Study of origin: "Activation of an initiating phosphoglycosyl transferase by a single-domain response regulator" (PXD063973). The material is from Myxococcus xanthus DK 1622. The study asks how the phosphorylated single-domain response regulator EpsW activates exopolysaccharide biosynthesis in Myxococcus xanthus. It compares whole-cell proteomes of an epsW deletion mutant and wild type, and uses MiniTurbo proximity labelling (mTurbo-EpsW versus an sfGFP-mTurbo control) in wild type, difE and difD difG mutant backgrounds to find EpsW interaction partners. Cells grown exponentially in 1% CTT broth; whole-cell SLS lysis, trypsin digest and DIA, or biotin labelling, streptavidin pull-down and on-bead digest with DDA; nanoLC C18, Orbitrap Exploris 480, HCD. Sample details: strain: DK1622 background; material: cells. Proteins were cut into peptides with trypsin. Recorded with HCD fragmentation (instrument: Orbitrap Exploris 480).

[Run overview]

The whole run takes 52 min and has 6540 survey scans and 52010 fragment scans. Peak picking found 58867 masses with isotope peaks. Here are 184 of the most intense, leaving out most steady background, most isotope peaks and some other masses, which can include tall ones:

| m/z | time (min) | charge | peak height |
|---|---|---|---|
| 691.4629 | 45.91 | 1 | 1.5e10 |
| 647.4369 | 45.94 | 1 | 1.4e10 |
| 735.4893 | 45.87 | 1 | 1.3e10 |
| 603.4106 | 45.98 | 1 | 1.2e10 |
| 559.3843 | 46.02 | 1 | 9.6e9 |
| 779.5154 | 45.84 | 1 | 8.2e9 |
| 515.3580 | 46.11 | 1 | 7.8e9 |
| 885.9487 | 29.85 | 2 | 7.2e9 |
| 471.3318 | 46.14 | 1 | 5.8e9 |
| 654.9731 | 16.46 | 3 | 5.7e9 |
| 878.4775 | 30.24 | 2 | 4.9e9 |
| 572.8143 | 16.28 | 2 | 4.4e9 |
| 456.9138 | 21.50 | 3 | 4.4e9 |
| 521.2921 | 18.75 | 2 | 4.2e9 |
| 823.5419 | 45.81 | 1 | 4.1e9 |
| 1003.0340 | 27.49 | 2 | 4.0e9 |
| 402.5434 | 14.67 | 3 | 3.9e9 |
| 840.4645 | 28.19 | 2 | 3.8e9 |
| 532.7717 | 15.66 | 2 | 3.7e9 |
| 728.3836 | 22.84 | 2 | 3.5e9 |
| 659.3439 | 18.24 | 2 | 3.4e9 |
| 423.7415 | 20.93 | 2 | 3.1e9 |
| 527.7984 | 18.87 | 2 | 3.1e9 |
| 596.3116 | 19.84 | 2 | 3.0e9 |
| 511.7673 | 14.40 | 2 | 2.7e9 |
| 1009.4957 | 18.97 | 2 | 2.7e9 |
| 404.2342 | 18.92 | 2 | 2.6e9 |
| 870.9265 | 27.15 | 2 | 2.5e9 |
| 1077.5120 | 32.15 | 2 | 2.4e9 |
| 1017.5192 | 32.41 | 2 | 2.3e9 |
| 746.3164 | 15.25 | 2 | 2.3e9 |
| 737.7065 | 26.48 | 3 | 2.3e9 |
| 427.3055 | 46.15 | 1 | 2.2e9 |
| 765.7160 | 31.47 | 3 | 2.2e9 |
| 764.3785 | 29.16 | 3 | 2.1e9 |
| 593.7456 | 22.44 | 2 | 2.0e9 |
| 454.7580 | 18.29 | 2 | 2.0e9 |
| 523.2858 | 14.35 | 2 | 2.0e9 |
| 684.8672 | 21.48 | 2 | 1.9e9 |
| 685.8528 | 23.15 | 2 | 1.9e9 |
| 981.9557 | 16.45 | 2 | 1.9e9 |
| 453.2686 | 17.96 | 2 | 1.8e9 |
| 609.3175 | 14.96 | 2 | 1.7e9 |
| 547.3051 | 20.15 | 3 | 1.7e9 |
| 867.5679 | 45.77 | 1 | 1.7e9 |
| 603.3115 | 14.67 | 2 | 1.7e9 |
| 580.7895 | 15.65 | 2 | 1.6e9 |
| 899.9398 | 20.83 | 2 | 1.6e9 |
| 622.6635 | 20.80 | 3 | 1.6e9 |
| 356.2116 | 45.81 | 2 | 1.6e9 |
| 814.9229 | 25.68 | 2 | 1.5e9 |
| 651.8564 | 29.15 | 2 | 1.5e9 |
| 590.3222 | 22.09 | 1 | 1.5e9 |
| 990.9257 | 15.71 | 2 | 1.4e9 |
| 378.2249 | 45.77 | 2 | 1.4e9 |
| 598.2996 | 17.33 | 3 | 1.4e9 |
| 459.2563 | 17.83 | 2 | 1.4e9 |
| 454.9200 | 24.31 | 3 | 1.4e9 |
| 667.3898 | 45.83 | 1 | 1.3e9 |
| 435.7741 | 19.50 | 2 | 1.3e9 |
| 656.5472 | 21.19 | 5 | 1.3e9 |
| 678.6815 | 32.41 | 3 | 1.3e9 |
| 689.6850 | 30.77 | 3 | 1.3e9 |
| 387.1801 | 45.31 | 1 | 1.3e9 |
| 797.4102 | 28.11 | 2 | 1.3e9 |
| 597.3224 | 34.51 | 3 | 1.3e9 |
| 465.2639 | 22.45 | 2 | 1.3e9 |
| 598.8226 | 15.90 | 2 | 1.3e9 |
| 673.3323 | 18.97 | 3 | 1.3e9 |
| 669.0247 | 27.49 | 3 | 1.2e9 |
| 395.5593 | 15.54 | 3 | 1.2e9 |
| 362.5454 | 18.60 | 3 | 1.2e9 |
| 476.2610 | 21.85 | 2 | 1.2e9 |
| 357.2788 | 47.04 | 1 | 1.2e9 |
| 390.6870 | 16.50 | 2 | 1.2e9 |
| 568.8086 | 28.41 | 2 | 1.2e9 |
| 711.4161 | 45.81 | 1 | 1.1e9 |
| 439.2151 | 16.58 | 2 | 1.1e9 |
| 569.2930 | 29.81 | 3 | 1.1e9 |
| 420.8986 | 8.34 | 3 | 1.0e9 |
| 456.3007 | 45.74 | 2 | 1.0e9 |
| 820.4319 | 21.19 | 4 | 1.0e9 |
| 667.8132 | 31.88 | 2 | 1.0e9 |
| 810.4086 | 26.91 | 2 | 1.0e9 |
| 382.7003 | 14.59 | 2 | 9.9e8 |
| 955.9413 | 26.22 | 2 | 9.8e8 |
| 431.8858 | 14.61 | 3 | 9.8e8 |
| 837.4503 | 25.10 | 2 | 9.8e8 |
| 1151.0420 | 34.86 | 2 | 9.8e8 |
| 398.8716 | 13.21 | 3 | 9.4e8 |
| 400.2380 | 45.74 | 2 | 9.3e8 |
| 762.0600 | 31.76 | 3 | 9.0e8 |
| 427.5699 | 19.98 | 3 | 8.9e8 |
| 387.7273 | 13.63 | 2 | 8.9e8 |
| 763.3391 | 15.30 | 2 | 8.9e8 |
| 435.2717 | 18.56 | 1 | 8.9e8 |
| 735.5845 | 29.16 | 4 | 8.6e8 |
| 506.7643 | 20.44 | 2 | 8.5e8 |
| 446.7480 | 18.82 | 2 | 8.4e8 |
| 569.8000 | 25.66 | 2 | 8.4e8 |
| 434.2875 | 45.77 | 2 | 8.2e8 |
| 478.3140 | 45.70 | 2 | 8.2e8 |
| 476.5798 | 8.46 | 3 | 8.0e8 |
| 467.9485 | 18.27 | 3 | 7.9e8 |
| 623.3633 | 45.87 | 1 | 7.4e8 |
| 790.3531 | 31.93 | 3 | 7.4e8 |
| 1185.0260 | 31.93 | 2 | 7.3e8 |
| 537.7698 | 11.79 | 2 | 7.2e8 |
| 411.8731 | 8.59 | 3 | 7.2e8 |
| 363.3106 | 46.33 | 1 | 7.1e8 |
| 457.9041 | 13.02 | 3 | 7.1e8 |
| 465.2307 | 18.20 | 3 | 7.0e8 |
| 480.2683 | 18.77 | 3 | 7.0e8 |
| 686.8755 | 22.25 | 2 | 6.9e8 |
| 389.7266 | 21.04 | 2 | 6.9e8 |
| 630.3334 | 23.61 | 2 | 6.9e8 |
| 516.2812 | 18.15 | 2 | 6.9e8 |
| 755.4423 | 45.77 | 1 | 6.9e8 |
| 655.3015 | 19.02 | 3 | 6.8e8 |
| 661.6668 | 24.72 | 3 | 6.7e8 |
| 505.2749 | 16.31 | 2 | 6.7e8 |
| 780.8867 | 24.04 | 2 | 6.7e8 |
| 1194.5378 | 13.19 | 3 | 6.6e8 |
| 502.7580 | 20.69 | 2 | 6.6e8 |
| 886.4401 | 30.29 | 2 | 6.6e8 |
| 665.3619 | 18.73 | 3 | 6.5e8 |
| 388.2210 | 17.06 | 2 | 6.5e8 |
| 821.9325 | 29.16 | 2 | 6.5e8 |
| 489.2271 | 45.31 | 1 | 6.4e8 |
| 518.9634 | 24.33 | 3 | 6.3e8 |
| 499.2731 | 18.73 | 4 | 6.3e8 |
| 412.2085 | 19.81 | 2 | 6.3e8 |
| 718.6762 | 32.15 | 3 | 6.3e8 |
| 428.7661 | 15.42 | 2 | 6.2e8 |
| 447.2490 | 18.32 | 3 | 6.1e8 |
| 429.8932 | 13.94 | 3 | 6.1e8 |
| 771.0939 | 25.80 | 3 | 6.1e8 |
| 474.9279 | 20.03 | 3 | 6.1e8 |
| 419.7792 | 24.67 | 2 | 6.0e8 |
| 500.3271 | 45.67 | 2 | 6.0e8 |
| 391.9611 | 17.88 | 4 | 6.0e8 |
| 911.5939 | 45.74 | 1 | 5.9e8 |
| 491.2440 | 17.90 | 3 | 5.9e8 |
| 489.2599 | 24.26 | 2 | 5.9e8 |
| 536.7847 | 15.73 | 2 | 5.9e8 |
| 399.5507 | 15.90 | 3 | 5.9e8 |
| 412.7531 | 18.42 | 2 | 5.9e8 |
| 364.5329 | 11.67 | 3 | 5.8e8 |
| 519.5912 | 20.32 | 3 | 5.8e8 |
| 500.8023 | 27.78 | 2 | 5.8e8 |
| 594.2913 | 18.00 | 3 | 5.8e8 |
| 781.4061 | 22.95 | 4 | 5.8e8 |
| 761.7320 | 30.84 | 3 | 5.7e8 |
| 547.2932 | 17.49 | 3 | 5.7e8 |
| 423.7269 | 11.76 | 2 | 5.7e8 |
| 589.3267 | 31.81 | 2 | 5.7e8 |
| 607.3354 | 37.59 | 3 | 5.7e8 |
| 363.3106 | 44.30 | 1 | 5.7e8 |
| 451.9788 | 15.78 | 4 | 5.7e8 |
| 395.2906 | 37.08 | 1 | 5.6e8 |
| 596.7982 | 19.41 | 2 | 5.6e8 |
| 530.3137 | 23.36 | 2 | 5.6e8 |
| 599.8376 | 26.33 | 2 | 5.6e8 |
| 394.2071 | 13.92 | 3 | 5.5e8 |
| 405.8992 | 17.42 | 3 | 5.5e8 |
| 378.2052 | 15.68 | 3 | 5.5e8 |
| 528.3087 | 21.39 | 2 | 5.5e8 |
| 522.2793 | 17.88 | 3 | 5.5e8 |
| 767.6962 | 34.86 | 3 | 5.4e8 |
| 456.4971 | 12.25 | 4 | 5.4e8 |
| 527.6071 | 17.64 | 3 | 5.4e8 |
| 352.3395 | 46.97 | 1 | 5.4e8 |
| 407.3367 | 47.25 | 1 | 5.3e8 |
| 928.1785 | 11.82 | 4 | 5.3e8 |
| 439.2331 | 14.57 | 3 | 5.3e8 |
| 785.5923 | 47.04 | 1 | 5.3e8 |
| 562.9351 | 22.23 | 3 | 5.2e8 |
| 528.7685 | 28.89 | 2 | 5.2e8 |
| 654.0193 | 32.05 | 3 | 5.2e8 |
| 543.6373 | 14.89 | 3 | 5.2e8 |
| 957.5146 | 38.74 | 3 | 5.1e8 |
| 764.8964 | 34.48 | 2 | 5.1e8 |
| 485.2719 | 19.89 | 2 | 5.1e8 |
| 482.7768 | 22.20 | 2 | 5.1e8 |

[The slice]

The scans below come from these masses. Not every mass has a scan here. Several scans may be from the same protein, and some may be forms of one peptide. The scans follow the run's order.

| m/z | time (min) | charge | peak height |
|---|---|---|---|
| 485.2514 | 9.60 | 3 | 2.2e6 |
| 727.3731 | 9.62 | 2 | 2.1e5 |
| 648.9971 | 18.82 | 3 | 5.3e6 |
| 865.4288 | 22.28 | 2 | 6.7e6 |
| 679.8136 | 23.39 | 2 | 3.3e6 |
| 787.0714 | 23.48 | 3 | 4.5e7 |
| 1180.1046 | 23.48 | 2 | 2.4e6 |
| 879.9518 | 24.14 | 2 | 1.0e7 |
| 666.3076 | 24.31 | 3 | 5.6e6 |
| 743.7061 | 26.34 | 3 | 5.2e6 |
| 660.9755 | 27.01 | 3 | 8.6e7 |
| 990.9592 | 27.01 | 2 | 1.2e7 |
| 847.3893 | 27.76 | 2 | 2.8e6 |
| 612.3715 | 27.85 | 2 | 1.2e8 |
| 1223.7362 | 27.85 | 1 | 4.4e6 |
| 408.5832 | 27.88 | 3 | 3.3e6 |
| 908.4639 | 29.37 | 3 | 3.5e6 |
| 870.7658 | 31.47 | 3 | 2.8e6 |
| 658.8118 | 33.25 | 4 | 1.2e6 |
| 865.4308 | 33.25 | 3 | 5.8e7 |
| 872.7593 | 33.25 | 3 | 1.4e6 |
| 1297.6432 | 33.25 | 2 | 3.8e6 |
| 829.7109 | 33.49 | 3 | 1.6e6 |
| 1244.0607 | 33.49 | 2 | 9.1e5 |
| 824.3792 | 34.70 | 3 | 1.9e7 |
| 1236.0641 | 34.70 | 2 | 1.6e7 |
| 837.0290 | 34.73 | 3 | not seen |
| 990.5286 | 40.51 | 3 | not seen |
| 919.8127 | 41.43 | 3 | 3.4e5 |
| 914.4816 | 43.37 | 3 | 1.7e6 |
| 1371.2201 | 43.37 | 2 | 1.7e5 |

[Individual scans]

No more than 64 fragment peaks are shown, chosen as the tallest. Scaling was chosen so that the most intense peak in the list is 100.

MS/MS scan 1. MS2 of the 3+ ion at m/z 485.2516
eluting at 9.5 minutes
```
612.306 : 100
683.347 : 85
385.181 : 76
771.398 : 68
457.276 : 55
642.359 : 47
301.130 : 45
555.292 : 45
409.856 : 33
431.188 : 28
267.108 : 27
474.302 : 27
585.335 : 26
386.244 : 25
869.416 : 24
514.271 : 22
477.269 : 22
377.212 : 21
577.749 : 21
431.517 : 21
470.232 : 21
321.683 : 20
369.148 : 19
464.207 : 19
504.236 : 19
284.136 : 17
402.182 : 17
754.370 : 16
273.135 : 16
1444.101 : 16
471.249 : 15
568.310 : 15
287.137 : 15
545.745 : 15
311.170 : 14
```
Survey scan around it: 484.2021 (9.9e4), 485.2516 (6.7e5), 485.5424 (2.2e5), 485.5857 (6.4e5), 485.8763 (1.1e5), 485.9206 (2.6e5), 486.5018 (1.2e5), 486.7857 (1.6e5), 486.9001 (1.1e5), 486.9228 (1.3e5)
Annotated peaks: 267.11: y2-NH3, 284.14: y2, 321.68: b7(2+), 385.18: y3, 386.24: b4, 457.28: b5, 470.23: b11-NH3(2+), 555.29: y5, 568.31: b6-NH3, 585.34: b6, 612.31: y6, 642.36: b7, 683.35: y7, 754.37: b8-NH3, 771.40: b8, 869.42: y9
Sequence: KASVAQGEAGGITQH (prob. 0.99)

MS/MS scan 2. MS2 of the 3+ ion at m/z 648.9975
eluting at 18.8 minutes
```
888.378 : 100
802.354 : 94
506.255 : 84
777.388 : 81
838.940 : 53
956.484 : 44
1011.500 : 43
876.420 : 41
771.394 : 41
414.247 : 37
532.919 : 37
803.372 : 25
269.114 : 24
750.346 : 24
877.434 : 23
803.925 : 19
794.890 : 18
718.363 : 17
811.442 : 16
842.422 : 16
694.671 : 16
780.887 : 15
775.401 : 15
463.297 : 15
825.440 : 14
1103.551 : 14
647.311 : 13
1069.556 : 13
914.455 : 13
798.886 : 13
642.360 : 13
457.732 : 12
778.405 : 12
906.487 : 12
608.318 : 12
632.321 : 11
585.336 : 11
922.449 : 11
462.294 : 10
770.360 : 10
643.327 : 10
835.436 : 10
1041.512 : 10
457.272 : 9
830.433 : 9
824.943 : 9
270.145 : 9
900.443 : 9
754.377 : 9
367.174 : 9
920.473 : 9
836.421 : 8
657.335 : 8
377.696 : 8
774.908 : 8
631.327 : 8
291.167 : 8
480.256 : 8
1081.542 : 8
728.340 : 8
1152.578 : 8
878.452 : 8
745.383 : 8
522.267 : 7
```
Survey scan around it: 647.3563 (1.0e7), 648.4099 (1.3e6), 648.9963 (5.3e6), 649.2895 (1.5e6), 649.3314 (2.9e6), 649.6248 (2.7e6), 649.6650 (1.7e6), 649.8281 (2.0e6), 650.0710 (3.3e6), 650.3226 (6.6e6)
Against scan 1, the neutral mass is about 491.24 Da heavier. Shared peaks include that scan's b5, b6, b7 and b8. Shifted by that mass: that scan's y3 to 876.42 (y8 here), y6 to 1103.55 (y11 here).
Annotated peaks: 269.11: y2, 270.15: b3-NH3, 367.17: internal-TQH, 377.70: b8-NH3(2+), 457.27: b5, 480.26: internal-ITQH, 585.34: b6, 642.36: b7, 643.33: precursor-NH3(3+), 647.31: y6, 718.36: b15(2+), 754.38: b8-NH3, 771.39: b8, 774.91: b16(2+), 830.43: b18-NH3(2+), 838.94: b18(2+), 842.42: b9, 876.42: y8, 900.44: y19-NH3(2+), 920.47: b19(2+), 956.48: b11, 1069.56: b12, 1103.55: y11, 1152.58: b13-H2O
Sequence: KASVAQGEAGGITQHIGAYS (prob. 0.99)

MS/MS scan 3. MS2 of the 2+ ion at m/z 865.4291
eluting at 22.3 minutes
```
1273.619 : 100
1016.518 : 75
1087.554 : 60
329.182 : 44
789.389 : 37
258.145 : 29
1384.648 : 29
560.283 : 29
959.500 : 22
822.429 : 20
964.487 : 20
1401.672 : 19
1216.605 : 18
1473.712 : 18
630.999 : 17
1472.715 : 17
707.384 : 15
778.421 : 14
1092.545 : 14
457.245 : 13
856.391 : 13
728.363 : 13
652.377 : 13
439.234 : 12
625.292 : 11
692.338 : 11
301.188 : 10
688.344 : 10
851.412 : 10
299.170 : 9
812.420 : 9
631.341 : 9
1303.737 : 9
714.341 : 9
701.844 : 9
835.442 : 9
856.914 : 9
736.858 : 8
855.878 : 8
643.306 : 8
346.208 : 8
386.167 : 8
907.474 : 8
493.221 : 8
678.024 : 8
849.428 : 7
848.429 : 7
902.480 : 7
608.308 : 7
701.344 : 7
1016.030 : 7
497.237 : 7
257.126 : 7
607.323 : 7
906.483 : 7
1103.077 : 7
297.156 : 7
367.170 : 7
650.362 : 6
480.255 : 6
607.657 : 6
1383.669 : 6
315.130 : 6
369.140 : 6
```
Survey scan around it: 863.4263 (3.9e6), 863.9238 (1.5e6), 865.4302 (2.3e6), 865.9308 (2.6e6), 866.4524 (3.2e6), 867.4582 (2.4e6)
Annotated peaks: 257.13: internal-AQG, 258.15: b3, 299.17: internal-VAQ, 301.19: a4, 315.13: internal-QGE, 329.18: b4, 386.17: internal-AQGE, 439.23: b5-H2O, 457.25: b5, 480.26: y9(2+), 497.24: b6-NH3, 560.28: y5, 625.29: b7-H2O, 643.31: b7, 688.34: y6, 692.34: y14-H2O(2+), 701.34: y14(2+), 701.84: y14(2+) isotope, 714.34: b8, 736.86: y15(2+), 789.39: y7, 856.91: precursor-NH3(2+), 902.48: y8, 959.50: y9, 1016.52: y10, 1087.55: y11, 1216.61: y12, 1273.62: y13, 1383.67: y14-H2O, 1384.65: y14-NH3, 1401.67: y14, 1472.72: y15, 1473.71: y15 isotope
Sequence: ASVAQGEAGGITQHIGAY (prob. 0.99)

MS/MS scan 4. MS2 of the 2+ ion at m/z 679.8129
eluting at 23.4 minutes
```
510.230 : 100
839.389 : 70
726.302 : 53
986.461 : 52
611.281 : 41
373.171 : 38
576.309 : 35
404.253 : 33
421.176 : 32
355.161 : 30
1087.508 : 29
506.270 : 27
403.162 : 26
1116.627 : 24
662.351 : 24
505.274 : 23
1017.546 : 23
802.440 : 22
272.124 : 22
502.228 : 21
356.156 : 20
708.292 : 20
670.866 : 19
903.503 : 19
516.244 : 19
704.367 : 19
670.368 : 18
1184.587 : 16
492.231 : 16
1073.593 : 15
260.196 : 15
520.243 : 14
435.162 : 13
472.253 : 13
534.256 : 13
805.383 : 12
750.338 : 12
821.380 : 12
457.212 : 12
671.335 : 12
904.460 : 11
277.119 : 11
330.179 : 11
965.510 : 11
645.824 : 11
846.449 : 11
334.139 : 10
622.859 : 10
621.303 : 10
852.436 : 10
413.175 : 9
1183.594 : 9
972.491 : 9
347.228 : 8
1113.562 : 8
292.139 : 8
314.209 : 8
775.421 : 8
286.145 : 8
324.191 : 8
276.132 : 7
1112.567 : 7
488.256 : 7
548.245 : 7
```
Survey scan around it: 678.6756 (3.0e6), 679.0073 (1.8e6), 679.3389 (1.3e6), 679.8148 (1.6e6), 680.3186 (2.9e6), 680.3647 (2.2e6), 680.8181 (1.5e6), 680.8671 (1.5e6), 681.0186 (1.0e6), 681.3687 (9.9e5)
Annotated peaks: 272.12: b3, 292.14: internal-PGH, 355.16: b4-H2O, 356.16: y3, 373.17: b4, 413.18: y4, 502.23: b5-H2O, 510.23: y5, 520.24: b5, 611.28: y6, 708.29: y7-H2O, 726.30: y7, 821.38: y8-H2O, 839.39: y8, 986.46: y9, 1087.51: y10
Sequence: GDVTFLDTPGHEA (prob. 0.99)

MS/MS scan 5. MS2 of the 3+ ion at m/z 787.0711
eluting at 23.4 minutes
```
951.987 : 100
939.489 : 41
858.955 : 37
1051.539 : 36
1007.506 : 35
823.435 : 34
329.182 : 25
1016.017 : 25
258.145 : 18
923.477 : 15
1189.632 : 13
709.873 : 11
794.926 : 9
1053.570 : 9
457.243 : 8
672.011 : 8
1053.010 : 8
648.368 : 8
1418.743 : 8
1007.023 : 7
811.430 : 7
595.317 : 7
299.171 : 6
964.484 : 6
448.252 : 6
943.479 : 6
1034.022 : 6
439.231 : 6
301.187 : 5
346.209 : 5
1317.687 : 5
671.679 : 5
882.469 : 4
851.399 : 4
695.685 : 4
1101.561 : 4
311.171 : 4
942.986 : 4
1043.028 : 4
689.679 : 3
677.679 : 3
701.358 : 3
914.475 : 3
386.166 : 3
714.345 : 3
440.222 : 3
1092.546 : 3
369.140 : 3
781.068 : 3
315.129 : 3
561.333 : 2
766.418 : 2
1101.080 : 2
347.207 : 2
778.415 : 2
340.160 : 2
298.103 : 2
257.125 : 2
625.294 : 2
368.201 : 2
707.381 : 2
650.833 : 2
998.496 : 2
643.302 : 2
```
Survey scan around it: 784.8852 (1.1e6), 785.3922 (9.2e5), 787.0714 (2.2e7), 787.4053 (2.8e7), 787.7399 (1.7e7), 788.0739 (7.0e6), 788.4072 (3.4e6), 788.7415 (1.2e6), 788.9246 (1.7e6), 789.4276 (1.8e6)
Against scan 3, this peptide measures about 629.35 Da heavier. Shared peaks include scan 3's b3, b4, b5, b7 and b8. Shifted by that mass, divided by the ion's charge: scan 3's y5 to 1189.63 (y11 here), y6 to 1317.69 (y12 here), y7 to 1418.74 (y13 here), y9(2+) to 794.93 (y15(2+) here), y14(2+) to 1016.02 (y20(2+) here).
Annotated peaks: 257.13: internal-AQG, 258.15: b3, 299.17: internal-VAQ, 301.19: a4, 311.17: b4-H2O, 315.13: internal-QGE, 329.18: b4, 347.21: y3, 386.17: internal-AQGE, 439.23: b5-H2O, 448.25: y4, 457.24: b5, 561.33: y5, 595.32: y11(2+), 625.29: b7-H2O, 643.30: b7, 648.37: y6, 650.83: y12-NH3(2+), 701.36: y13-NH3(2+), 709.87: y13(2+), 714.35: b8, 766.42: y14(2+), 781.07: precursor-H2O(3+), 794.93: y15(2+), 811.43: y7, 823.44: y16(2+), 858.96: y17(2+), 882.47: y8, 914.48: y18-H2O(2+), 923.48: y18(2+), 939.49: y9, 942.99: y19-H2O(2+), 943.48: y19-NH3(2+), 951.99: y19(2+), 998.50: b21-NH3(2+), 1007.51: y20-NH3(2+), 1016.02: y20(2+), 1043.03: y21-NH3(2+), 1051.54: y21(2+), 1092.55: y22-NH3(2+), 1101.08: y22(2+), 1189.63: y11, 1317.69: y12, 1418.74: y13
Sequence: ASVAQGEAGGITQHIGAYSITTAR (prob. 0.99)

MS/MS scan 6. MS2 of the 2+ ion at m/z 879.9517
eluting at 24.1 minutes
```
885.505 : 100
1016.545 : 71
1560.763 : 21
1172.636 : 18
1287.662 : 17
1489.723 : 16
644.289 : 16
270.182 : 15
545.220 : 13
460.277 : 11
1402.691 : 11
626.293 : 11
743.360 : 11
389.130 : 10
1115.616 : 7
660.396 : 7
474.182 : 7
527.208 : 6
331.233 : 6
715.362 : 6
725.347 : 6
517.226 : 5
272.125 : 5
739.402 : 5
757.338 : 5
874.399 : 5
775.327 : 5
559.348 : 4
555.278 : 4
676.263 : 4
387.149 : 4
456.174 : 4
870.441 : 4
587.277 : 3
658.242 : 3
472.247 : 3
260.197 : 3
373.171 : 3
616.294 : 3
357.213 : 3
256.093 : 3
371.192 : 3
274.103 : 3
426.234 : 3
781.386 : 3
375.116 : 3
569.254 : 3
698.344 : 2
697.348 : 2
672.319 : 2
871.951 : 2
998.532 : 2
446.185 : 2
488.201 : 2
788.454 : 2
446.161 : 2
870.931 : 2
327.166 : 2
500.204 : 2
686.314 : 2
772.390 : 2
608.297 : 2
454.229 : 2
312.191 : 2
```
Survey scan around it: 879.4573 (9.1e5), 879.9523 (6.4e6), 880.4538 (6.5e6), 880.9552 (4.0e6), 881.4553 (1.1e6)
Annotated peaks: 256.09: internal-ASD-H2O, 260.20: y2, 270.18: b3, 272.13: internal-DGV, 274.10: internal-ASD, 327.17: internal-PQT, 331.23: y3, 357.21: b4, 373.17: internal-VASD, 375.12: internal-SDDG, 387.15: internal-DDGV, 389.13: internal-ASDD, 426.23: internal-PQTV, 454.23: b5-H2O, 460.28: y4, 555.28: internal-PQTVE, 559.35: y5, 569.25: b6-H2O, 616.29: a7, 644.29: b7, 660.40: y6, 715.36: a8, 725.35: b8-H2O, 743.36: b8, 788.45: y7, 874.40: b9, 885.51: y8, 998.53: y9-H2O, 1016.55: y9, 1115.62: y10, 1172.64: y11, 1287.66: y12, 1402.69: y13, 1489.72: y14, 1560.76: y15
Sequence: VVASDDGVMPQTVEAIK (prob. 0.99)

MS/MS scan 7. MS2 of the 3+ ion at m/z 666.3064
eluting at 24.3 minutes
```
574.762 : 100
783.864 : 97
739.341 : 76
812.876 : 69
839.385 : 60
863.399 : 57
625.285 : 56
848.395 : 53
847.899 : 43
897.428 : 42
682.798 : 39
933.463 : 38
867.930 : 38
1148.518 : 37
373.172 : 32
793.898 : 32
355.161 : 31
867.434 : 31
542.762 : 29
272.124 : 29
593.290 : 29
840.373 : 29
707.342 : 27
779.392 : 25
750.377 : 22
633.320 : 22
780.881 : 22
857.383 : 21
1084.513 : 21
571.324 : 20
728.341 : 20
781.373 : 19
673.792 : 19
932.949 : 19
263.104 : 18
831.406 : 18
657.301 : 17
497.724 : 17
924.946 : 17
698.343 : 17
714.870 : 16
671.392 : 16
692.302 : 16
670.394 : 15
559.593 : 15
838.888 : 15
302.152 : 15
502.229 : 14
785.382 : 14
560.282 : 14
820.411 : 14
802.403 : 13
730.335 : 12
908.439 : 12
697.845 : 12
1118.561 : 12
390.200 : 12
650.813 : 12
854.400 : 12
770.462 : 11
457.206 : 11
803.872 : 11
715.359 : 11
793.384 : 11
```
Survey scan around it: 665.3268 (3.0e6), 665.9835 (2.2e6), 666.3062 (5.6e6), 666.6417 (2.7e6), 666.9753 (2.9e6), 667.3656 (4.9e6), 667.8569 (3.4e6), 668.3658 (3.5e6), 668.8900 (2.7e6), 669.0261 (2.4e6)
Relative to scan 4, the neutral mass is about 638.29 Da heavier. Recurring here: scan 4's b3 and b4. Shifted by that mass: scan 4's y5 to 1148.52 (y10 here).
Annotated peaks: 272.12: b3, 355.16: b4-H2O, 373.17: b4, 497.72: y8(2+), 502.23: b5-H2O, 542.76: y10-CH4SO(2+), 574.76: y10(2+), 593.29: y11-CH4SO(2+), 625.29: y11(2+), 633.32: b6, 657.30: y5, 673.79: y12-H2O(2+), 682.80: y12(2+), 707.34: y13-CH4SO(2+), 728.34: y6, 730.34: b7-H2O, 739.34: y13(2+), 780.88: y14-CH4SO(2+), 793.38: y7-CH4SO, 803.87: y14-H2O(2+), 812.88: y14(2+), 854.40: y15-H2O(2+), 857.38: y7, 863.40: y15(2+), 1084.51: y10-CH4SO, 1148.52: y10
Sequence: GDVTFLDTPGHEAFTSM(ox)R (prob. 0.99)

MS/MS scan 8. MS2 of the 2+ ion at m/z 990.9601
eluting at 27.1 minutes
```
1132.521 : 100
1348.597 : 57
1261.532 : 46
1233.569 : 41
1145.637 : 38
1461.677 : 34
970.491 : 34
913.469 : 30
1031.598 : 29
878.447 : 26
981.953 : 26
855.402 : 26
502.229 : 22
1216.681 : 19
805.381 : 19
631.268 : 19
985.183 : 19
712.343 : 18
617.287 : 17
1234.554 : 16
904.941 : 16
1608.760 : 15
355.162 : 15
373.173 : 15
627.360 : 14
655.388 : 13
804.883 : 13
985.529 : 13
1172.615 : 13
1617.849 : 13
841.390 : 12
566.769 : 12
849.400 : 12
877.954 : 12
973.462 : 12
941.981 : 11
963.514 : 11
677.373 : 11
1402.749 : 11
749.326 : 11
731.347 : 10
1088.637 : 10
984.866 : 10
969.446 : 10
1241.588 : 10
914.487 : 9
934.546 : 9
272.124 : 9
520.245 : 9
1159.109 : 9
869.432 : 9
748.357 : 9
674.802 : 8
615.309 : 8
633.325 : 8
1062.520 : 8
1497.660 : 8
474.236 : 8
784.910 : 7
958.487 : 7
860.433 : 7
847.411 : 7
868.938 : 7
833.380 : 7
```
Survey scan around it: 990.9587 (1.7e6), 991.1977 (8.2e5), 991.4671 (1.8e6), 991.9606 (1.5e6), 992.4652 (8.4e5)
Against scan 7, the neutral mass is about 15.99 Da lighter. Shared peaks include that scan's b3, b4 and b6. Shifted by that mass, divided by the ion's charge: scan 7's y6 to 712.34, y7 to 841.39, y10 to 1132.52, y10(2+) to 566.77, y11(2+) to 617.29.
Annotated peaks: 272.12: b3, 355.16: b4-H2O, 373.17: b4, 502.23: b5-H2O, 520.25: b5, 566.77: y10(2+), 615.31: b6-H2O, 617.29: y11(2+), 633.33: b6, 674.80: y12(2+), 712.34: y6, 731.35: y13(2+), 748.36: b7, 804.88: y14(2+), 805.38: y14(2+) isotope, 841.39: y7, 849.40: b8, 855.40: y15(2+), 904.94: y16(2+), 981.95: precursor-H2O(2+), 1132.52: y10, 1233.57: y11, 1348.60: y12, 1461.68: y13, 1608.76: y14
Sequence: GDVTFLDTPGHEAFTSMR (prob. 0.99)

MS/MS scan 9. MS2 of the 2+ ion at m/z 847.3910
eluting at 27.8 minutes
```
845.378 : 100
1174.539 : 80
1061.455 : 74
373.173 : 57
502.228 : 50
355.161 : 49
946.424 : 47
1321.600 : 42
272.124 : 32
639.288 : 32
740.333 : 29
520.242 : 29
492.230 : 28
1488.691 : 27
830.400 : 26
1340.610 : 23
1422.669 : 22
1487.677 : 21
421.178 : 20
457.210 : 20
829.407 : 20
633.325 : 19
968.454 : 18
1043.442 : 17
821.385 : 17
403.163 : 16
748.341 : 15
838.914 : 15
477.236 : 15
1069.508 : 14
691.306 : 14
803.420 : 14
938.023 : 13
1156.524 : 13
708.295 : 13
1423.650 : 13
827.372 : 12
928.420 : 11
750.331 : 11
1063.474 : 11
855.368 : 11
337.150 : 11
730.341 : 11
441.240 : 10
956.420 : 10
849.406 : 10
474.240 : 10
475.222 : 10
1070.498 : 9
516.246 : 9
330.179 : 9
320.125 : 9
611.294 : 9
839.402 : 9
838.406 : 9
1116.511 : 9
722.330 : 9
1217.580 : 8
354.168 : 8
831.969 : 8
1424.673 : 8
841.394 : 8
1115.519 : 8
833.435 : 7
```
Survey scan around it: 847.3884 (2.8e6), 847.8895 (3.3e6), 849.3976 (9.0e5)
Against scan 8, this peptide measures about 287.14 Da lighter. Shared peaks include that scan's b3, b4, b5, b6, b7 and b8. Shifted by that mass: scan 8's y10 to 845.38 (y8 here), y11 to 946.42 (y9 here), y12 to 1061.46 (y10 here), y13 to 1174.54 (y11 here), y14 to 1321.60 (y12 here).
Annotated peaks: 272.12: b3, 354.17: y3, 355.16: b4-H2O, 373.17: b4, 477.24: internal-TFLD, 502.23: b5-H2O, 520.24: b5, 633.33: b6, 639.29: internal-PGHEAF, 691.31: y6, 730.34: b7-H2O, 748.34: b7, 827.37: y8-H2O, 845.38: y8, 849.41: b8, 928.42: y9-H2O, 946.42: y9, 1043.44: y10-H2O, 1061.46: y10, 1156.52: y11-H2O, 1174.54: y11, 1321.60: y12, 1340.61: b13, 1422.67: y13, 1487.68: b14, 1488.69: b14 isotope
Sequence: GDVTFLDTPGHEAFTS (prob. 0.99)

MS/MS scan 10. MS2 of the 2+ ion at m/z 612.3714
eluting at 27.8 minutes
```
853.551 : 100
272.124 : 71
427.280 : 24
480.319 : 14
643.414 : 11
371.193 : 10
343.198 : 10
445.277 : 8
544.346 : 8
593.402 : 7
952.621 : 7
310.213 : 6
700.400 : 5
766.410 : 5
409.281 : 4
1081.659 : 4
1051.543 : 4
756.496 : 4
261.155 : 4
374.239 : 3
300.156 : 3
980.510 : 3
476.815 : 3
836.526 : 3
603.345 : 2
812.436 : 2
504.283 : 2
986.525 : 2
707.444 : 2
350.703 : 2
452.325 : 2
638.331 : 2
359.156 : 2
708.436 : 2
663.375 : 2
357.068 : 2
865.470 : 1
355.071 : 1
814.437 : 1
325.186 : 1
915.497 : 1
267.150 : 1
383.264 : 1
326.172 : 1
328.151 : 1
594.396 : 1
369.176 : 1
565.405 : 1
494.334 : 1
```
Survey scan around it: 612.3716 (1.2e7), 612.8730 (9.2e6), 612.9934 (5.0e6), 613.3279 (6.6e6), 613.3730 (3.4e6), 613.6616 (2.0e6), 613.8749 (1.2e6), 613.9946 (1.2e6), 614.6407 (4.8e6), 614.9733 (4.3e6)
Annotated peaks: 261.16: y2, 272.12: b3, 300.16: internal-AEV, 310.21: internal-VPI, 326.17: internal-EVP, 343.20: a4, 371.19: b4, 374.24: y3, 383.26: internal-IVVA, 409.28: internal-VPIV, 427.28: y8(2+), 445.28: y4, 476.82: y9(2+), 480.32: internal-PIVVA, 544.35: y5, 593.40: internal-PIVVAI, 643.41: y6, 756.50: y7, 836.53: y8-NH3, 853.55: y8, 952.62: y9, 1081.66: y10
Sequence: AAEVPIVVAINK (prob. 0.99)
Likely interfering peptide: VNPPAC(cam)LVATNPVTLDR [z=3] - 603.35: y5, 700.40: y6, 814.44: y7, 986.53: y9

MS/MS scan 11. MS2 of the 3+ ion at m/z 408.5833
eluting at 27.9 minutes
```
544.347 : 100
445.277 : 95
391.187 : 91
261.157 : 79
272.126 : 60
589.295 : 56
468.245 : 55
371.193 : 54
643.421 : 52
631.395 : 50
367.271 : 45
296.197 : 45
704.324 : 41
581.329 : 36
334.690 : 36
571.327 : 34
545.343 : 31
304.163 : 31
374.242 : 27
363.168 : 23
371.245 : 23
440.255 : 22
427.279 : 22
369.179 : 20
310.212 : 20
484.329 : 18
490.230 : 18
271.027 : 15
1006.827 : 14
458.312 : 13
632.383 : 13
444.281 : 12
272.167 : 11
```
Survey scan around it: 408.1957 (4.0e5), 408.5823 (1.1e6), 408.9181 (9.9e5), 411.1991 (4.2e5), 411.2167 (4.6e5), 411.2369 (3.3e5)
Same neutral mass as scan 10, at another charge and at about the same time. The peaks in common include that scan's b3, b4, y2, y3, y4, y5, y6 and y8(2+).
Annotated peaks: 261.16: y2, 272.13: b3, 310.21: internal-VPI, 371.19: b4, 374.24: y3, 427.28: y8(2+), 445.28: y4, 468.25: b5, 544.35: y5, 581.33: b6, 643.42: y6
Sequence: AAEVPIVVAINK (prob. 0.99)

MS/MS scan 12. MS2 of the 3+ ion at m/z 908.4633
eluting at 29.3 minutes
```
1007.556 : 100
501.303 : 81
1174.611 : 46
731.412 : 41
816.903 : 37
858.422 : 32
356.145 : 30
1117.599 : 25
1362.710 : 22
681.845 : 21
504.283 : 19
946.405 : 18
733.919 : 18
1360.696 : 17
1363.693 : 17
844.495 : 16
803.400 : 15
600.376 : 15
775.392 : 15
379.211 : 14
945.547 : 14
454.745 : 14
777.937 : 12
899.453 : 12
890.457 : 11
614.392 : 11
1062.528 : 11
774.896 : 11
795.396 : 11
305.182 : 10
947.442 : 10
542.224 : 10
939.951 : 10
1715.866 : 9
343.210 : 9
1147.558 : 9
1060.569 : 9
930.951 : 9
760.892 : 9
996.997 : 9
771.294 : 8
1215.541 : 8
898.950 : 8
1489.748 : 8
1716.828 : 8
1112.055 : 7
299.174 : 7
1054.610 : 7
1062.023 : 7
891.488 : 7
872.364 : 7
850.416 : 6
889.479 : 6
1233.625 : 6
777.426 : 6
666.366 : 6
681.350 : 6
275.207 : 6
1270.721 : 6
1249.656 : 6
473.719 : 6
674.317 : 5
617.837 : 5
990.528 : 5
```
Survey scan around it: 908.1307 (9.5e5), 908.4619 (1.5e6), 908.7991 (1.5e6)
Annotated peaks: 305.18: y3, 356.15: internal-PEE, 454.75: b8(2+), 501.30: y5, 504.28: b9(2+), 542.22: internal-PEEW, 600.38: y6, 666.37: b6, 681.85: b12(2+), 731.41: y7, 774.90: b13(2+), 775.39: b13(2+) isotope, 795.40: b7, 803.40: b14(2+), 844.50: y8, 858.42: y16(2+), 890.46: b8-H2O, 898.95: y17-H2O(2+), 899.45: y17-NH3(2+), 930.95: b17-H2O(2+), 939.95: b17(2+), 945.55: y9, 990.53: b9-NH3, 1007.56: b9, 1060.57: y10, 1062.02: b19(2+), 1062.53: b19(2+) isotope, 1117.60: y11, 1174.61: y12, 1233.63: b11, 1360.70: y13, 1362.71: b12, 1489.75: y14
Sequence: KDLATHELVPEEWGGDTIMVPVSAK at M+1 (prob. 0.99)

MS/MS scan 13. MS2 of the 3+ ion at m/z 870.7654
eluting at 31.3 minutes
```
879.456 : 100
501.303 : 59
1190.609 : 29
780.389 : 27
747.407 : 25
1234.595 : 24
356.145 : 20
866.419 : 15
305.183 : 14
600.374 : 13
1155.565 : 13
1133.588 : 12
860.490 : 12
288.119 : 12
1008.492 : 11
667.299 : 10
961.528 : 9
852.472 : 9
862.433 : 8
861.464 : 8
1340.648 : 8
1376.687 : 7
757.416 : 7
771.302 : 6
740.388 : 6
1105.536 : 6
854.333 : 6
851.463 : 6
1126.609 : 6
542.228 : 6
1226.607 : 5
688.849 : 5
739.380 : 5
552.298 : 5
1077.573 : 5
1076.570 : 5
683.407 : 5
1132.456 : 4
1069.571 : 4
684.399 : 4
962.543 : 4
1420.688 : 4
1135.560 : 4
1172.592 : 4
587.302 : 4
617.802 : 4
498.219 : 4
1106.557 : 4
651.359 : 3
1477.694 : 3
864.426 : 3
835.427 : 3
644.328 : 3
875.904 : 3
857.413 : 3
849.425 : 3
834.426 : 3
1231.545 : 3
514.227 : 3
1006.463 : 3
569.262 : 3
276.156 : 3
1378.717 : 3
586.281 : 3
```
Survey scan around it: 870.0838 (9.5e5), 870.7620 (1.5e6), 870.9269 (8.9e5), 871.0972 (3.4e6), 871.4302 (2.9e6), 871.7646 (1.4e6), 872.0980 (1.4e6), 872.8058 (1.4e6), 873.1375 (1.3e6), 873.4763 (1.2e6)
Annotated peaks: 305.18: y3, 356.15: internal-PEE, 501.30: y5, 542.23: internal-PEEW, 600.37: y6, 617.80: b11(2+), 667.30: b6, 683.41: y7-CH4SO, 688.85: y13(2+), 747.41: y7, 780.39: b7, 849.43: precursor-CH4SO(3+), 851.46: a8, 857.41: y16-H2O(2+), 860.49: y8, 866.42: y16(2+), 875.90: b16(2+), 879.46: b8, 1076.57: y10, 1077.57: y10 isotope, 1126.61: y12-CH4SO, 1133.59: y11, 1172.59: y12-H2O, 1190.61: y12, 1234.60: b11, 1376.69: y13, 1420.69: b12, 1477.69: b13
Sequence: DLATHELVPEEWGGDTIM(ox)VPVSAK (prob. 0.99)

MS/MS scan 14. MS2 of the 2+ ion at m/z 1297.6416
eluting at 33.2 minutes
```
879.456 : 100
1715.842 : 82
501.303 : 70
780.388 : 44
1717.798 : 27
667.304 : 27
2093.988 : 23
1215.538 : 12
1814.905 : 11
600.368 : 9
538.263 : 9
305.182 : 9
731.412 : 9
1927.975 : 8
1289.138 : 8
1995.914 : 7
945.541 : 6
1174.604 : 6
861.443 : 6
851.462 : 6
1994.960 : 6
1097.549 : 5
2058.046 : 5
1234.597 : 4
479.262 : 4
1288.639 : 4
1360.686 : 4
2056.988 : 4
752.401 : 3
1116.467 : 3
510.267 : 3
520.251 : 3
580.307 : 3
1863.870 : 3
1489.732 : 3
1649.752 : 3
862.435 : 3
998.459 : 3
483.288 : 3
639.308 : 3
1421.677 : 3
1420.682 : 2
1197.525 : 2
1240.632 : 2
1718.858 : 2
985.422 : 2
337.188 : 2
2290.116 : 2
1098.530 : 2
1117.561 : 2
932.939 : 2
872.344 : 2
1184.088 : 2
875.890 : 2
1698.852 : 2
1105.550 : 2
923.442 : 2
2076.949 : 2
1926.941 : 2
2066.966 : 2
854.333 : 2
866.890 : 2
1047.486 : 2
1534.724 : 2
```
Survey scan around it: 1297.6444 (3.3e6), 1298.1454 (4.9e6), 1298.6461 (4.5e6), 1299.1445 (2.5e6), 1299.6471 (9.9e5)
Against scan 13, this peptide measures about 16.01 Da lighter. The peaks in common include that scan's b7, b8, b11, b12, b16(2+), y3, y5 and y6. Shifted by that mass: that scan's y7 to 731.41, y12 to 1174.60, y13 to 1360.69.
Annotated peaks: 305.18: y3, 479.26: internal-HELV, 483.29: y5-H2O, 501.30: y5, 510.27: a5, 520.25: b5-H2O, 538.26: b5, 600.37: y6, 639.31: a6, 667.30: b6, 731.41: y7, 780.39: b7, 851.46: a8, 861.44: b8-H2O, 866.89: b16-H2O(2+), 875.89: b16(2+), 879.46: b8, 923.44: b17-H2O(2+), 945.54: y9, 1047.49: b19(2+), 1097.55: y20(2+), 1105.55: b10, 1174.60: y12, 1234.60: b11, 1288.64: precursor-H2O(2+), 1289.14: precursor-NH3(2+), 1360.69: y13, 1420.68: b12, 1421.68: b12 isotope, 1489.73: y14, 1534.72: b14, 1649.75: b15, 1715.84: y16, 1814.91: y17, 1863.87: b17, 1927.98: y18, 2056.99: y19, 2093.99: b19, 2290.12: b21
Sequence: DLATHELVPEEWGGDTIMVPVSAK (prob. 0.99)

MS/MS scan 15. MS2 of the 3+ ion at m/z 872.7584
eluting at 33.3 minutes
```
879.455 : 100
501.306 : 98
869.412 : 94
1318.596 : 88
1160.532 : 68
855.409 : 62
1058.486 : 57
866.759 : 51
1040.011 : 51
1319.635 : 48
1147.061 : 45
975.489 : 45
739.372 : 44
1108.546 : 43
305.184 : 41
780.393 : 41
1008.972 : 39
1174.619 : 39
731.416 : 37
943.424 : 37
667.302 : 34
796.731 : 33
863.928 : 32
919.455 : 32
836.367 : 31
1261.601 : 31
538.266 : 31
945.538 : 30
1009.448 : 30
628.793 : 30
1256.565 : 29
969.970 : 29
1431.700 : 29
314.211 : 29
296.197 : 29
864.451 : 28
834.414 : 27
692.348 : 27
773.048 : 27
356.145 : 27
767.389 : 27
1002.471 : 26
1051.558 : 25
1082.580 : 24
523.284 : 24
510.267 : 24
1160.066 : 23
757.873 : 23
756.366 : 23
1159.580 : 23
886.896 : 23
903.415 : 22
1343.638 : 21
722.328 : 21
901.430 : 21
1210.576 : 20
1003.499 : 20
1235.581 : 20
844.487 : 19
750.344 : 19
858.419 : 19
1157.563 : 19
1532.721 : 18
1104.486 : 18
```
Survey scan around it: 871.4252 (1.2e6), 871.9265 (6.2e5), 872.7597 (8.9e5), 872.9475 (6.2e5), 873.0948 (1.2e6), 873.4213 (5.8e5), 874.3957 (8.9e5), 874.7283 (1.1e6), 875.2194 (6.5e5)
Relative to scan 14, the neutral mass is about 21.98 Da heavier. The peaks in common include that scan's b6, b7, b8, y3, y5, y7, y9 and y12. Shifted by that mass, divided by the ion's charge: scan 14's b11 to 1256.57, b16(2+) to 886.90, b19(2+) to 1058.49, y20(2+) to 1108.55.
Annotated peaks: 296.20: internal-VPV, 305.18: y3, 501.31: y5, 510.27: a5, 538.27: b5, 628.79: b11(2+), 667.30: b6, 731.42: y7, 750.34: b13(2+), 756.37: y14(2+), 773.05: y21(3+), 780.39: b7, 834.41: y23(3+), 836.37: b15(2+), 844.49: y8, 866.76: precursor-H2O(3+), 869.41: y16(2+), 879.46: b8, 886.90: b16(2+), 943.42: b17(2+), 945.54: y9, 975.49: y18(2+), 1008.97: b18(2+), 1040.01: y19(2+), 1058.49: b19(2+), 1108.55: y20(2+), 1174.62: y12, 1235.58: b23(2+), 1256.57: b11
Sequence: DLATHELVPEEWGGDTIMVPVSAK plus a sodium ion in place of a proton (+21.982 Da), site not determined (prob. 0.90)

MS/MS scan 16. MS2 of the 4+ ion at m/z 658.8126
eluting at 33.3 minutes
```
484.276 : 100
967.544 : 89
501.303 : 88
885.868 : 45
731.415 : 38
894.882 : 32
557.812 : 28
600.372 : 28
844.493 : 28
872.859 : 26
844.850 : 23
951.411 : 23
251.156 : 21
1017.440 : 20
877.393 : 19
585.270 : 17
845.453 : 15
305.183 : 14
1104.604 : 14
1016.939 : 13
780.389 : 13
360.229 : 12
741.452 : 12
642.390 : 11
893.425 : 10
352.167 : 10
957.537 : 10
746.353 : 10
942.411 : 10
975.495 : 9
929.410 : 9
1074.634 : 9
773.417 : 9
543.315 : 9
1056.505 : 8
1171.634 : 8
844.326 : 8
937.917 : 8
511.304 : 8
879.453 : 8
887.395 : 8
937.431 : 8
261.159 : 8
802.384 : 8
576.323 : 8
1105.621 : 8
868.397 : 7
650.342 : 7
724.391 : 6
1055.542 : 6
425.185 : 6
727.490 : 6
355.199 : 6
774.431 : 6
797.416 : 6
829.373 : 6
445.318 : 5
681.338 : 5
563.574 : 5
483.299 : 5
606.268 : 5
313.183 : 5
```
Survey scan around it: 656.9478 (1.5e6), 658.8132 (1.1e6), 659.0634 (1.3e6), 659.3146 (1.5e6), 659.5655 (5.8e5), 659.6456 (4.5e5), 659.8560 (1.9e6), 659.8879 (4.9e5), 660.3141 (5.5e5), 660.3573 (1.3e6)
Annotated peaks: 251.16: y5(2+), 305.18: y3, 355.20: internal-PVSA, 483.30: y5-H2O, 484.28: y5-NH3, 501.30: y5, 600.37: y6, 731.42: y7, 780.39: b7, 844.49: y8, 868.40: y16-H2O(2+), 877.39: y16(2+), 879.45: b8, 885.87: b16-H2O(2+), 894.88: b16(2+), 942.41: b17-H2O(2+), 951.41: b17(2+), 1016.94: b18(2+), 1017.44: b18(2+) isotope
Sequence: DLATHELVPEEWGGDTIMVPVSAK with a calcium ion in place of two protons (+37.947 Da) (unlocalised) (prob. 0.40)

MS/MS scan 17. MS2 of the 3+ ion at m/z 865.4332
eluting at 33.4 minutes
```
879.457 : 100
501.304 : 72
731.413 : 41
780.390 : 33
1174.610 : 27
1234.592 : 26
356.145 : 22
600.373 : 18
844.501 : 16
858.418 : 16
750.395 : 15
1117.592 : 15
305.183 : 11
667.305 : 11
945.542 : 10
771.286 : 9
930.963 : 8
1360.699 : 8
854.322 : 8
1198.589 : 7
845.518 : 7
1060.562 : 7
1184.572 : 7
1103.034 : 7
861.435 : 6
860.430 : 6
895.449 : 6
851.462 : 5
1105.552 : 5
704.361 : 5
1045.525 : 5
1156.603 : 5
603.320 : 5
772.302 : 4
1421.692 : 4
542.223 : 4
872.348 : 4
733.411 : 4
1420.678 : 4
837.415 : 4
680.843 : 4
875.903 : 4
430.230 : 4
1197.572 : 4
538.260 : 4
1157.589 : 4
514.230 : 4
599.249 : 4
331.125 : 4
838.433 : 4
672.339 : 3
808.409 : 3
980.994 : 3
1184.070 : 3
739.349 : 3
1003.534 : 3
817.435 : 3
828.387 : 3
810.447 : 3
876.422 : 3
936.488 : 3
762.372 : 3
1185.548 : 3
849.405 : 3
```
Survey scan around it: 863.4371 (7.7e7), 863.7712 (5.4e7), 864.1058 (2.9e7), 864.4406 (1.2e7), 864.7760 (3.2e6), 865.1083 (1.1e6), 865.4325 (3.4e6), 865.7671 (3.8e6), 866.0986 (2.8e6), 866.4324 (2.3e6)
The same neutral mass as scan 14, at another charge and at about the same time. Recurring here: that scan's b16(2+), y3, y5, y6, y7, y9, y12 and y13.
Annotated peaks: 305.18: y3, 331.13: internal-GGDT, 356.15: internal-PEE, 501.30: y5, 538.26: b5, 542.22: internal-PEEW, 599.25: internal-PEEWG, 600.37: y6, 667.31: b6, 672.34: y13-NH3(2+), 680.84: y13(2+), 731.41: y7, 739.35: b13(2+), 762.37: b7-H2O, 780.39: b7, 844.50: y8, 849.41: y16-H2O(2+), 851.46: a8, 858.42: y16(2+), 861.44: b8-H2O, 875.90: b16(2+), 879.46: b8, 945.54: y9, 1060.56: y10, 1105.55: b10, 1117.59: y11, 1156.60: y12-H2O, 1157.59: y12-NH3, 1174.61: y12, 1234.59: b11, 1360.70: y13, 1420.68: b12, 1421.69: b12 isotope
Sequence: DLATHELVPEEWGGDTIMVPVSAK (prob. 0.99)

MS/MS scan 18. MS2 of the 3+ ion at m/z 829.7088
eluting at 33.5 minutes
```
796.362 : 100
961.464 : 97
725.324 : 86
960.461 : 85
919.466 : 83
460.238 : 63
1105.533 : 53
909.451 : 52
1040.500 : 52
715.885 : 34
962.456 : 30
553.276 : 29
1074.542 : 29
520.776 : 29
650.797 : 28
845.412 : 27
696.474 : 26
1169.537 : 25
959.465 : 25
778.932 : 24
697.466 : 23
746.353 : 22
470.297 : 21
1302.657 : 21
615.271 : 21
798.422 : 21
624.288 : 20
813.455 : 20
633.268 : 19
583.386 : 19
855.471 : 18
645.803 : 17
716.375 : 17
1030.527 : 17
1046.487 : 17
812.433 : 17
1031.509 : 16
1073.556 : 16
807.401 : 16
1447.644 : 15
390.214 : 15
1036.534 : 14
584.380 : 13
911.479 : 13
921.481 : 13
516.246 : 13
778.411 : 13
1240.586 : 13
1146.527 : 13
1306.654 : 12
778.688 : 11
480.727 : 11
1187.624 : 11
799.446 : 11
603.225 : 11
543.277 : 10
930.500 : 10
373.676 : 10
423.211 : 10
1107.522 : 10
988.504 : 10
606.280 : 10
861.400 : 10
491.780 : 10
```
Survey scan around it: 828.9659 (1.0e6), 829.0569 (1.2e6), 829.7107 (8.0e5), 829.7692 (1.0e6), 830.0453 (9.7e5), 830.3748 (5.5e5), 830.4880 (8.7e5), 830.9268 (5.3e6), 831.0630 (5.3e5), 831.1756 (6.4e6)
Annotated peaks: 390.21: y3, 553.28: y4, 633.27: b6, 725.32: y6, 746.35: b7, 796.36: y7, 845.41: b8, 909.45: y8, 960.46: b9, 961.46: b9 isotope, 1040.50: y9, 1146.53: b11, 1169.54: y10, 1240.59: y11, 1447.64: b14
Sequence: M(ox)ATANQLVDADTAEMIAGDYGWK (prob. 0.99)

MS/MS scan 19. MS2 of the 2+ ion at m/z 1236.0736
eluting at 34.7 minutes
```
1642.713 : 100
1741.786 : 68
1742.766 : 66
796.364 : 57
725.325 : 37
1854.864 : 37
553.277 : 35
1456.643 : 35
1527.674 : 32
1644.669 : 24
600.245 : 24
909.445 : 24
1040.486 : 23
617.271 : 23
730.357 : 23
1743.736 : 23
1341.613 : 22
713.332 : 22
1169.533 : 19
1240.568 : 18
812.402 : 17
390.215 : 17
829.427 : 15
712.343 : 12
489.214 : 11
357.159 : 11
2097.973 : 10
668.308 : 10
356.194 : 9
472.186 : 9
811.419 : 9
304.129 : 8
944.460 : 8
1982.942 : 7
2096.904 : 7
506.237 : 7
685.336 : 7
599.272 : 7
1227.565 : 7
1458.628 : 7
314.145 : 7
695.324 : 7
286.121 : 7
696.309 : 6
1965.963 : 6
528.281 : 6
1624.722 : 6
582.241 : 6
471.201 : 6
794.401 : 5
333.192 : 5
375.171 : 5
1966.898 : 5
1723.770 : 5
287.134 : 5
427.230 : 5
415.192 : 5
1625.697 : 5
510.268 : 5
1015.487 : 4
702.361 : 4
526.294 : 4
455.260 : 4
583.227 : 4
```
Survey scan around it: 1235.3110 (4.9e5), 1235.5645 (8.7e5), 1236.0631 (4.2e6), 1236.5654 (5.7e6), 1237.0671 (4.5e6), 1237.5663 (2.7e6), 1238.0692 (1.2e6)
Compared with scan 18, this peptide measures about 15.97 Da lighter. The peaks in common include that scan's y3, y4, y6, y7, y8, y9, y10 and y11. Shifted by that mass: that scan's b8 to 829.43.
Annotated peaks: 286.12: b3-H2O, 287.13: internal-TAN, 304.13: b3, 314.15: internal-ANQ, 333.19: y2, 356.19: internal-NQL, 357.16: b4-H2O, 375.17: b4, 390.22: y3, 415.19: internal-TANQ, 427.23: internal-ANQL, 455.26: internal-NQLV, 471.20: b5-H2O, 472.19: b5-NH3, 489.21: b5, 553.28: y4, 600.25: b6-NH3, 617.27: b6, 668.31: y5, 702.36: a7, 712.34: b7-H2O, 713.33: b7-NH3, 725.33: y6, 730.36: b7, 796.36: y7, 811.42: b8-H2O, 812.40: b8-NH3, 829.43: b8, 909.45: y8, 944.46: b9, 1015.49: b10, 1040.49: y9, 1169.53: y10, 1227.57: precursor-NH3(2+), 1240.57: y11, 1341.61: y12, 1456.64: y13, 1527.67: y14, 1624.72: y15-H2O, 1625.70: y15-NH3, 1642.71: y15, 1723.77: y16-H2O, 1741.79: y16, 1854.86: y17, 1982.94: y18
Sequence: MATANQLVDADTAEMIAGDYGWK (prob. 0.90)

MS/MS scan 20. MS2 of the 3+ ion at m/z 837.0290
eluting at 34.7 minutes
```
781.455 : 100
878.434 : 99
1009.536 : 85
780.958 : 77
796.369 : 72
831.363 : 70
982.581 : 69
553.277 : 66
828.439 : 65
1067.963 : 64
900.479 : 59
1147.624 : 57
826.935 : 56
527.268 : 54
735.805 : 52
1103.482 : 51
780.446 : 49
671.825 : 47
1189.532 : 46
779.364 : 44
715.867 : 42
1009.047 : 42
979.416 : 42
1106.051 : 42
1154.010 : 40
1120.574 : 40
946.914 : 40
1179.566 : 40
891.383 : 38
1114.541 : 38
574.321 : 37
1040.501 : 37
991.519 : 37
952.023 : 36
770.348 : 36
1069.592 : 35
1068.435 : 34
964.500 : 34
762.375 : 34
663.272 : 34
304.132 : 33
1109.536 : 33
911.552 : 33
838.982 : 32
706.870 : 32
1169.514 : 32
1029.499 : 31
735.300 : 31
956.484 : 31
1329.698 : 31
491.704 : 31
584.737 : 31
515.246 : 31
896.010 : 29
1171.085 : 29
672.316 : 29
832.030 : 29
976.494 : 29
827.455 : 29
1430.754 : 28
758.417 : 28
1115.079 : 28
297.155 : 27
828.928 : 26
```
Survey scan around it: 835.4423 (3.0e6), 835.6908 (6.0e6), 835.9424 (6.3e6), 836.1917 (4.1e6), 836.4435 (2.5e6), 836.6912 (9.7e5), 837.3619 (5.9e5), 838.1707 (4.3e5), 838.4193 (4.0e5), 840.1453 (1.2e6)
Annotated peaks: 304.13: b3, 553.28: y4, 796.37: y7, 831.36: precursor-NH3(3+), 946.91: y17(2+), 1040.50: y9, 1067.96: y19(2+), 1103.48: y20(2+), 1154.01: y21(2+), 1169.51: y10, 1189.53: y22(2+)
Sequence: MATANQLVDADTAEMIAGDYGWK with a calcium ion in place of two protons (+37.947 Da); the site is not settled (prob. 0.40)

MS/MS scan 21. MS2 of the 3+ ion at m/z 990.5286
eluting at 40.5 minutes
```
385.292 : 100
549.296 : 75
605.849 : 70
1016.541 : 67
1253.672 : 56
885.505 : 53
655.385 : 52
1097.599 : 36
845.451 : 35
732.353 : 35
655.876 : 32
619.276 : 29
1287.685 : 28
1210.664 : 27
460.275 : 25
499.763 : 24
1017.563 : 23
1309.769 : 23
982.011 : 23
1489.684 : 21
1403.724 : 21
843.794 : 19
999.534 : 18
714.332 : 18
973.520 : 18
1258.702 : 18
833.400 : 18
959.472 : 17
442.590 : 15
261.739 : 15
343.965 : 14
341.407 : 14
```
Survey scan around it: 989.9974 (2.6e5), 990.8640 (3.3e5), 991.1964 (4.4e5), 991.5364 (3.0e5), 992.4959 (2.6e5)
Annotated peaks: 460.28: y4, 499.76: b10(2+), 549.30: b11(2+), 605.85: b12(2+), 655.39: b13(2+), 885.51: y8, 999.53: y9-NH3, 1016.54: y9, 1097.60: b11, 1210.66: b12, 1287.69: y12, 1309.77: b13
Sequence: ARGADVTDIVVLVVASDDGVMPQTVEAIK at M+1 (prob. 0.90)

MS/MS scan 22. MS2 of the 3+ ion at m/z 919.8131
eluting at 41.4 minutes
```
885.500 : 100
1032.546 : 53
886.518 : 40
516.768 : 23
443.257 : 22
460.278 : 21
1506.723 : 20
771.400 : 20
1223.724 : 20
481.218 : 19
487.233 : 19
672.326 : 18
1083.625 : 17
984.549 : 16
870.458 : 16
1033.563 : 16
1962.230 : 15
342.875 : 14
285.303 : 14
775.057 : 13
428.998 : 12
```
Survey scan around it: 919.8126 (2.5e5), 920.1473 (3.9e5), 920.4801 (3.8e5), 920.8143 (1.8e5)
Annotated peaks: 443.26: y8(2+), 460.28: y4, 516.77: y9(2+), 672.33: b7, 771.40: b8, 870.46: b9, 885.50: y8, 1032.55: y9
Sequence: GADVTDIVVLVVASDDGVM(ox)PQTVEAIK (prob. 0.60)

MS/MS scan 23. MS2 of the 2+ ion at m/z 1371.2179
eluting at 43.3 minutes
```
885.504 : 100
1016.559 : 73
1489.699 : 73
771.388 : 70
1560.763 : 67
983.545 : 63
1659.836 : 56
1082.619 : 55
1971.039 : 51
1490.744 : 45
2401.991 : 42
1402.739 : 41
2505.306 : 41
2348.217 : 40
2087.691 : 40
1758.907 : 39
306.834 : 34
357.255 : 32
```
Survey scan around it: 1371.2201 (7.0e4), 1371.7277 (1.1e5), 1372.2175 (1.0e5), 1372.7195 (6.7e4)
Compared with scan 6, this peptide measures about 982.53 Da heavier. Recurring here: that scan's y8, y9, y14 and y15.
Annotated peaks: 771.39: b8, 885.50: y8, 983.55: b10, 1016.56: y9, 1082.62: b11, 1489.70: y14, 1560.76: y15, 1659.84: y16, 1758.91: y17, 1971.04: y19
Sequence: GADVTDIVVLVVASDDGVMPQTVEAIK (prob. 0.90)

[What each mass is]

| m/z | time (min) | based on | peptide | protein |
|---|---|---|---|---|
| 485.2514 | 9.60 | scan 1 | KASVAQGEAGGITQH | infB |
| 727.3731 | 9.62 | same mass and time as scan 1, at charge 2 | KASVAQGEAGGITQH | infB |
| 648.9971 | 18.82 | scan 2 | KASVAQGEAGGITQHIGAYS | infB |
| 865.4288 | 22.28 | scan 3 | ASVAQGEAGGITQHIGAY | infB |
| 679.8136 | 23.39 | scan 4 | GDVTFLDTPGHEA | infB |
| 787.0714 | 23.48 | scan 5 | ASVAQGEAGGITQHIGAYSITTAR | infB |
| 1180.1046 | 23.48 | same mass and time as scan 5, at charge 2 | ASVAQGEAGGITQHIGAYSITTAR | infB |
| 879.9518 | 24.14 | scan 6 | VVASDDGVMPQTVEAIK | infB |
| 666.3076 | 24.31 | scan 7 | GDVTFLDTPGHEAFTSM(ox)R | infB |
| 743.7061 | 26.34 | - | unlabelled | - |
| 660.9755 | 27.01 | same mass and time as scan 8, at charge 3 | GDVTFLDTPGHEAFTSMR | infB |
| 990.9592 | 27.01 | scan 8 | GDVTFLDTPGHEAFTSMR | infB |
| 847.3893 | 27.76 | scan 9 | GDVTFLDTPGHEAFTS | infB |
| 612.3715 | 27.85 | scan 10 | AAEVPIVVAINK | infB |
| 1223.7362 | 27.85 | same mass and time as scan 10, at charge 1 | AAEVPIVVAINK | infB |
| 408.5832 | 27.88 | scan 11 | AAEVPIVVAINK | infB |
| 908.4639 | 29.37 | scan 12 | KDLATHELVPEEWGGDTIMVPVSAK at M+1 | infB |
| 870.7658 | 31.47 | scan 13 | DLATHELVPEEWGGDTIM(ox)VPVSAK | infB |
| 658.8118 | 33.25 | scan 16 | DLATHELVPEEWGGDTIMVPVSAK, carrying a calcium ion in place of two protons (+37.947 Da) at an undetermined site (only a guess) | infB, if the peptide is right |
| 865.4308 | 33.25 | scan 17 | DLATHELVPEEWGGDTIMVPVSAK | infB |
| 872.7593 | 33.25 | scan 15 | DLATHELVPEEWGGDTIMVPVSAK plus a sodium ion in place of a proton (+21.982 Da), site not determined | infB |
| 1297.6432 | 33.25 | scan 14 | DLATHELVPEEWGGDTIMVPVSAK | infB |
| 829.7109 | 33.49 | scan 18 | M(ox)ATANQLVDADTAEMIAGDYGWK | infB |
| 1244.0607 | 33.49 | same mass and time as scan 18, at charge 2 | M(ox)ATANQLVDADTAEMIAGDYGWK | infB |
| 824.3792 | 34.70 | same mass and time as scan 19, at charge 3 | MATANQLVDADTAEMIAGDYGWK | infB |
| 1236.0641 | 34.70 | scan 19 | MATANQLVDADTAEMIAGDYGWK | infB |
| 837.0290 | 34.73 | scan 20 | MATANQLVDADTAEMIAGDYGWK, carrying a calcium ion in place of two protons (+37.947 Da) at an undetermined site (only a guess) | infB, if the peptide is right |
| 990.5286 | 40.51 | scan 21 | ARGADVTDIVVLVVASDDGVMPQTVEAIK at M+1 | infB |
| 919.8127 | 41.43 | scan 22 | GADVTDIVVLVVASDDGVM(ox)PQTVEAIK (uncertain) | infB, if the peptide is right |
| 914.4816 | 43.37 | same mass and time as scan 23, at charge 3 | GADVTDIVVLVVASDDGVMPQTVEAIK | infB |
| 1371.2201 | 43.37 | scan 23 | GADVTDIVVLVVASDDGVMPQTVEAIK | infB |

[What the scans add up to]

- Scans 1, 2, 3, 4, 5, 6, 7, 8, 9, 10, 11, 12, 13, 14, 15, 17, 18, 19, 21 and 23: 14 peptides of Translation initiation factor IF-2 (infB, Q1DAM6). These scans cover residues 524-546, 594-665, 669-680 and 693-717 of its 1072 residues. Scans 16, 20 and 22 may belong here too.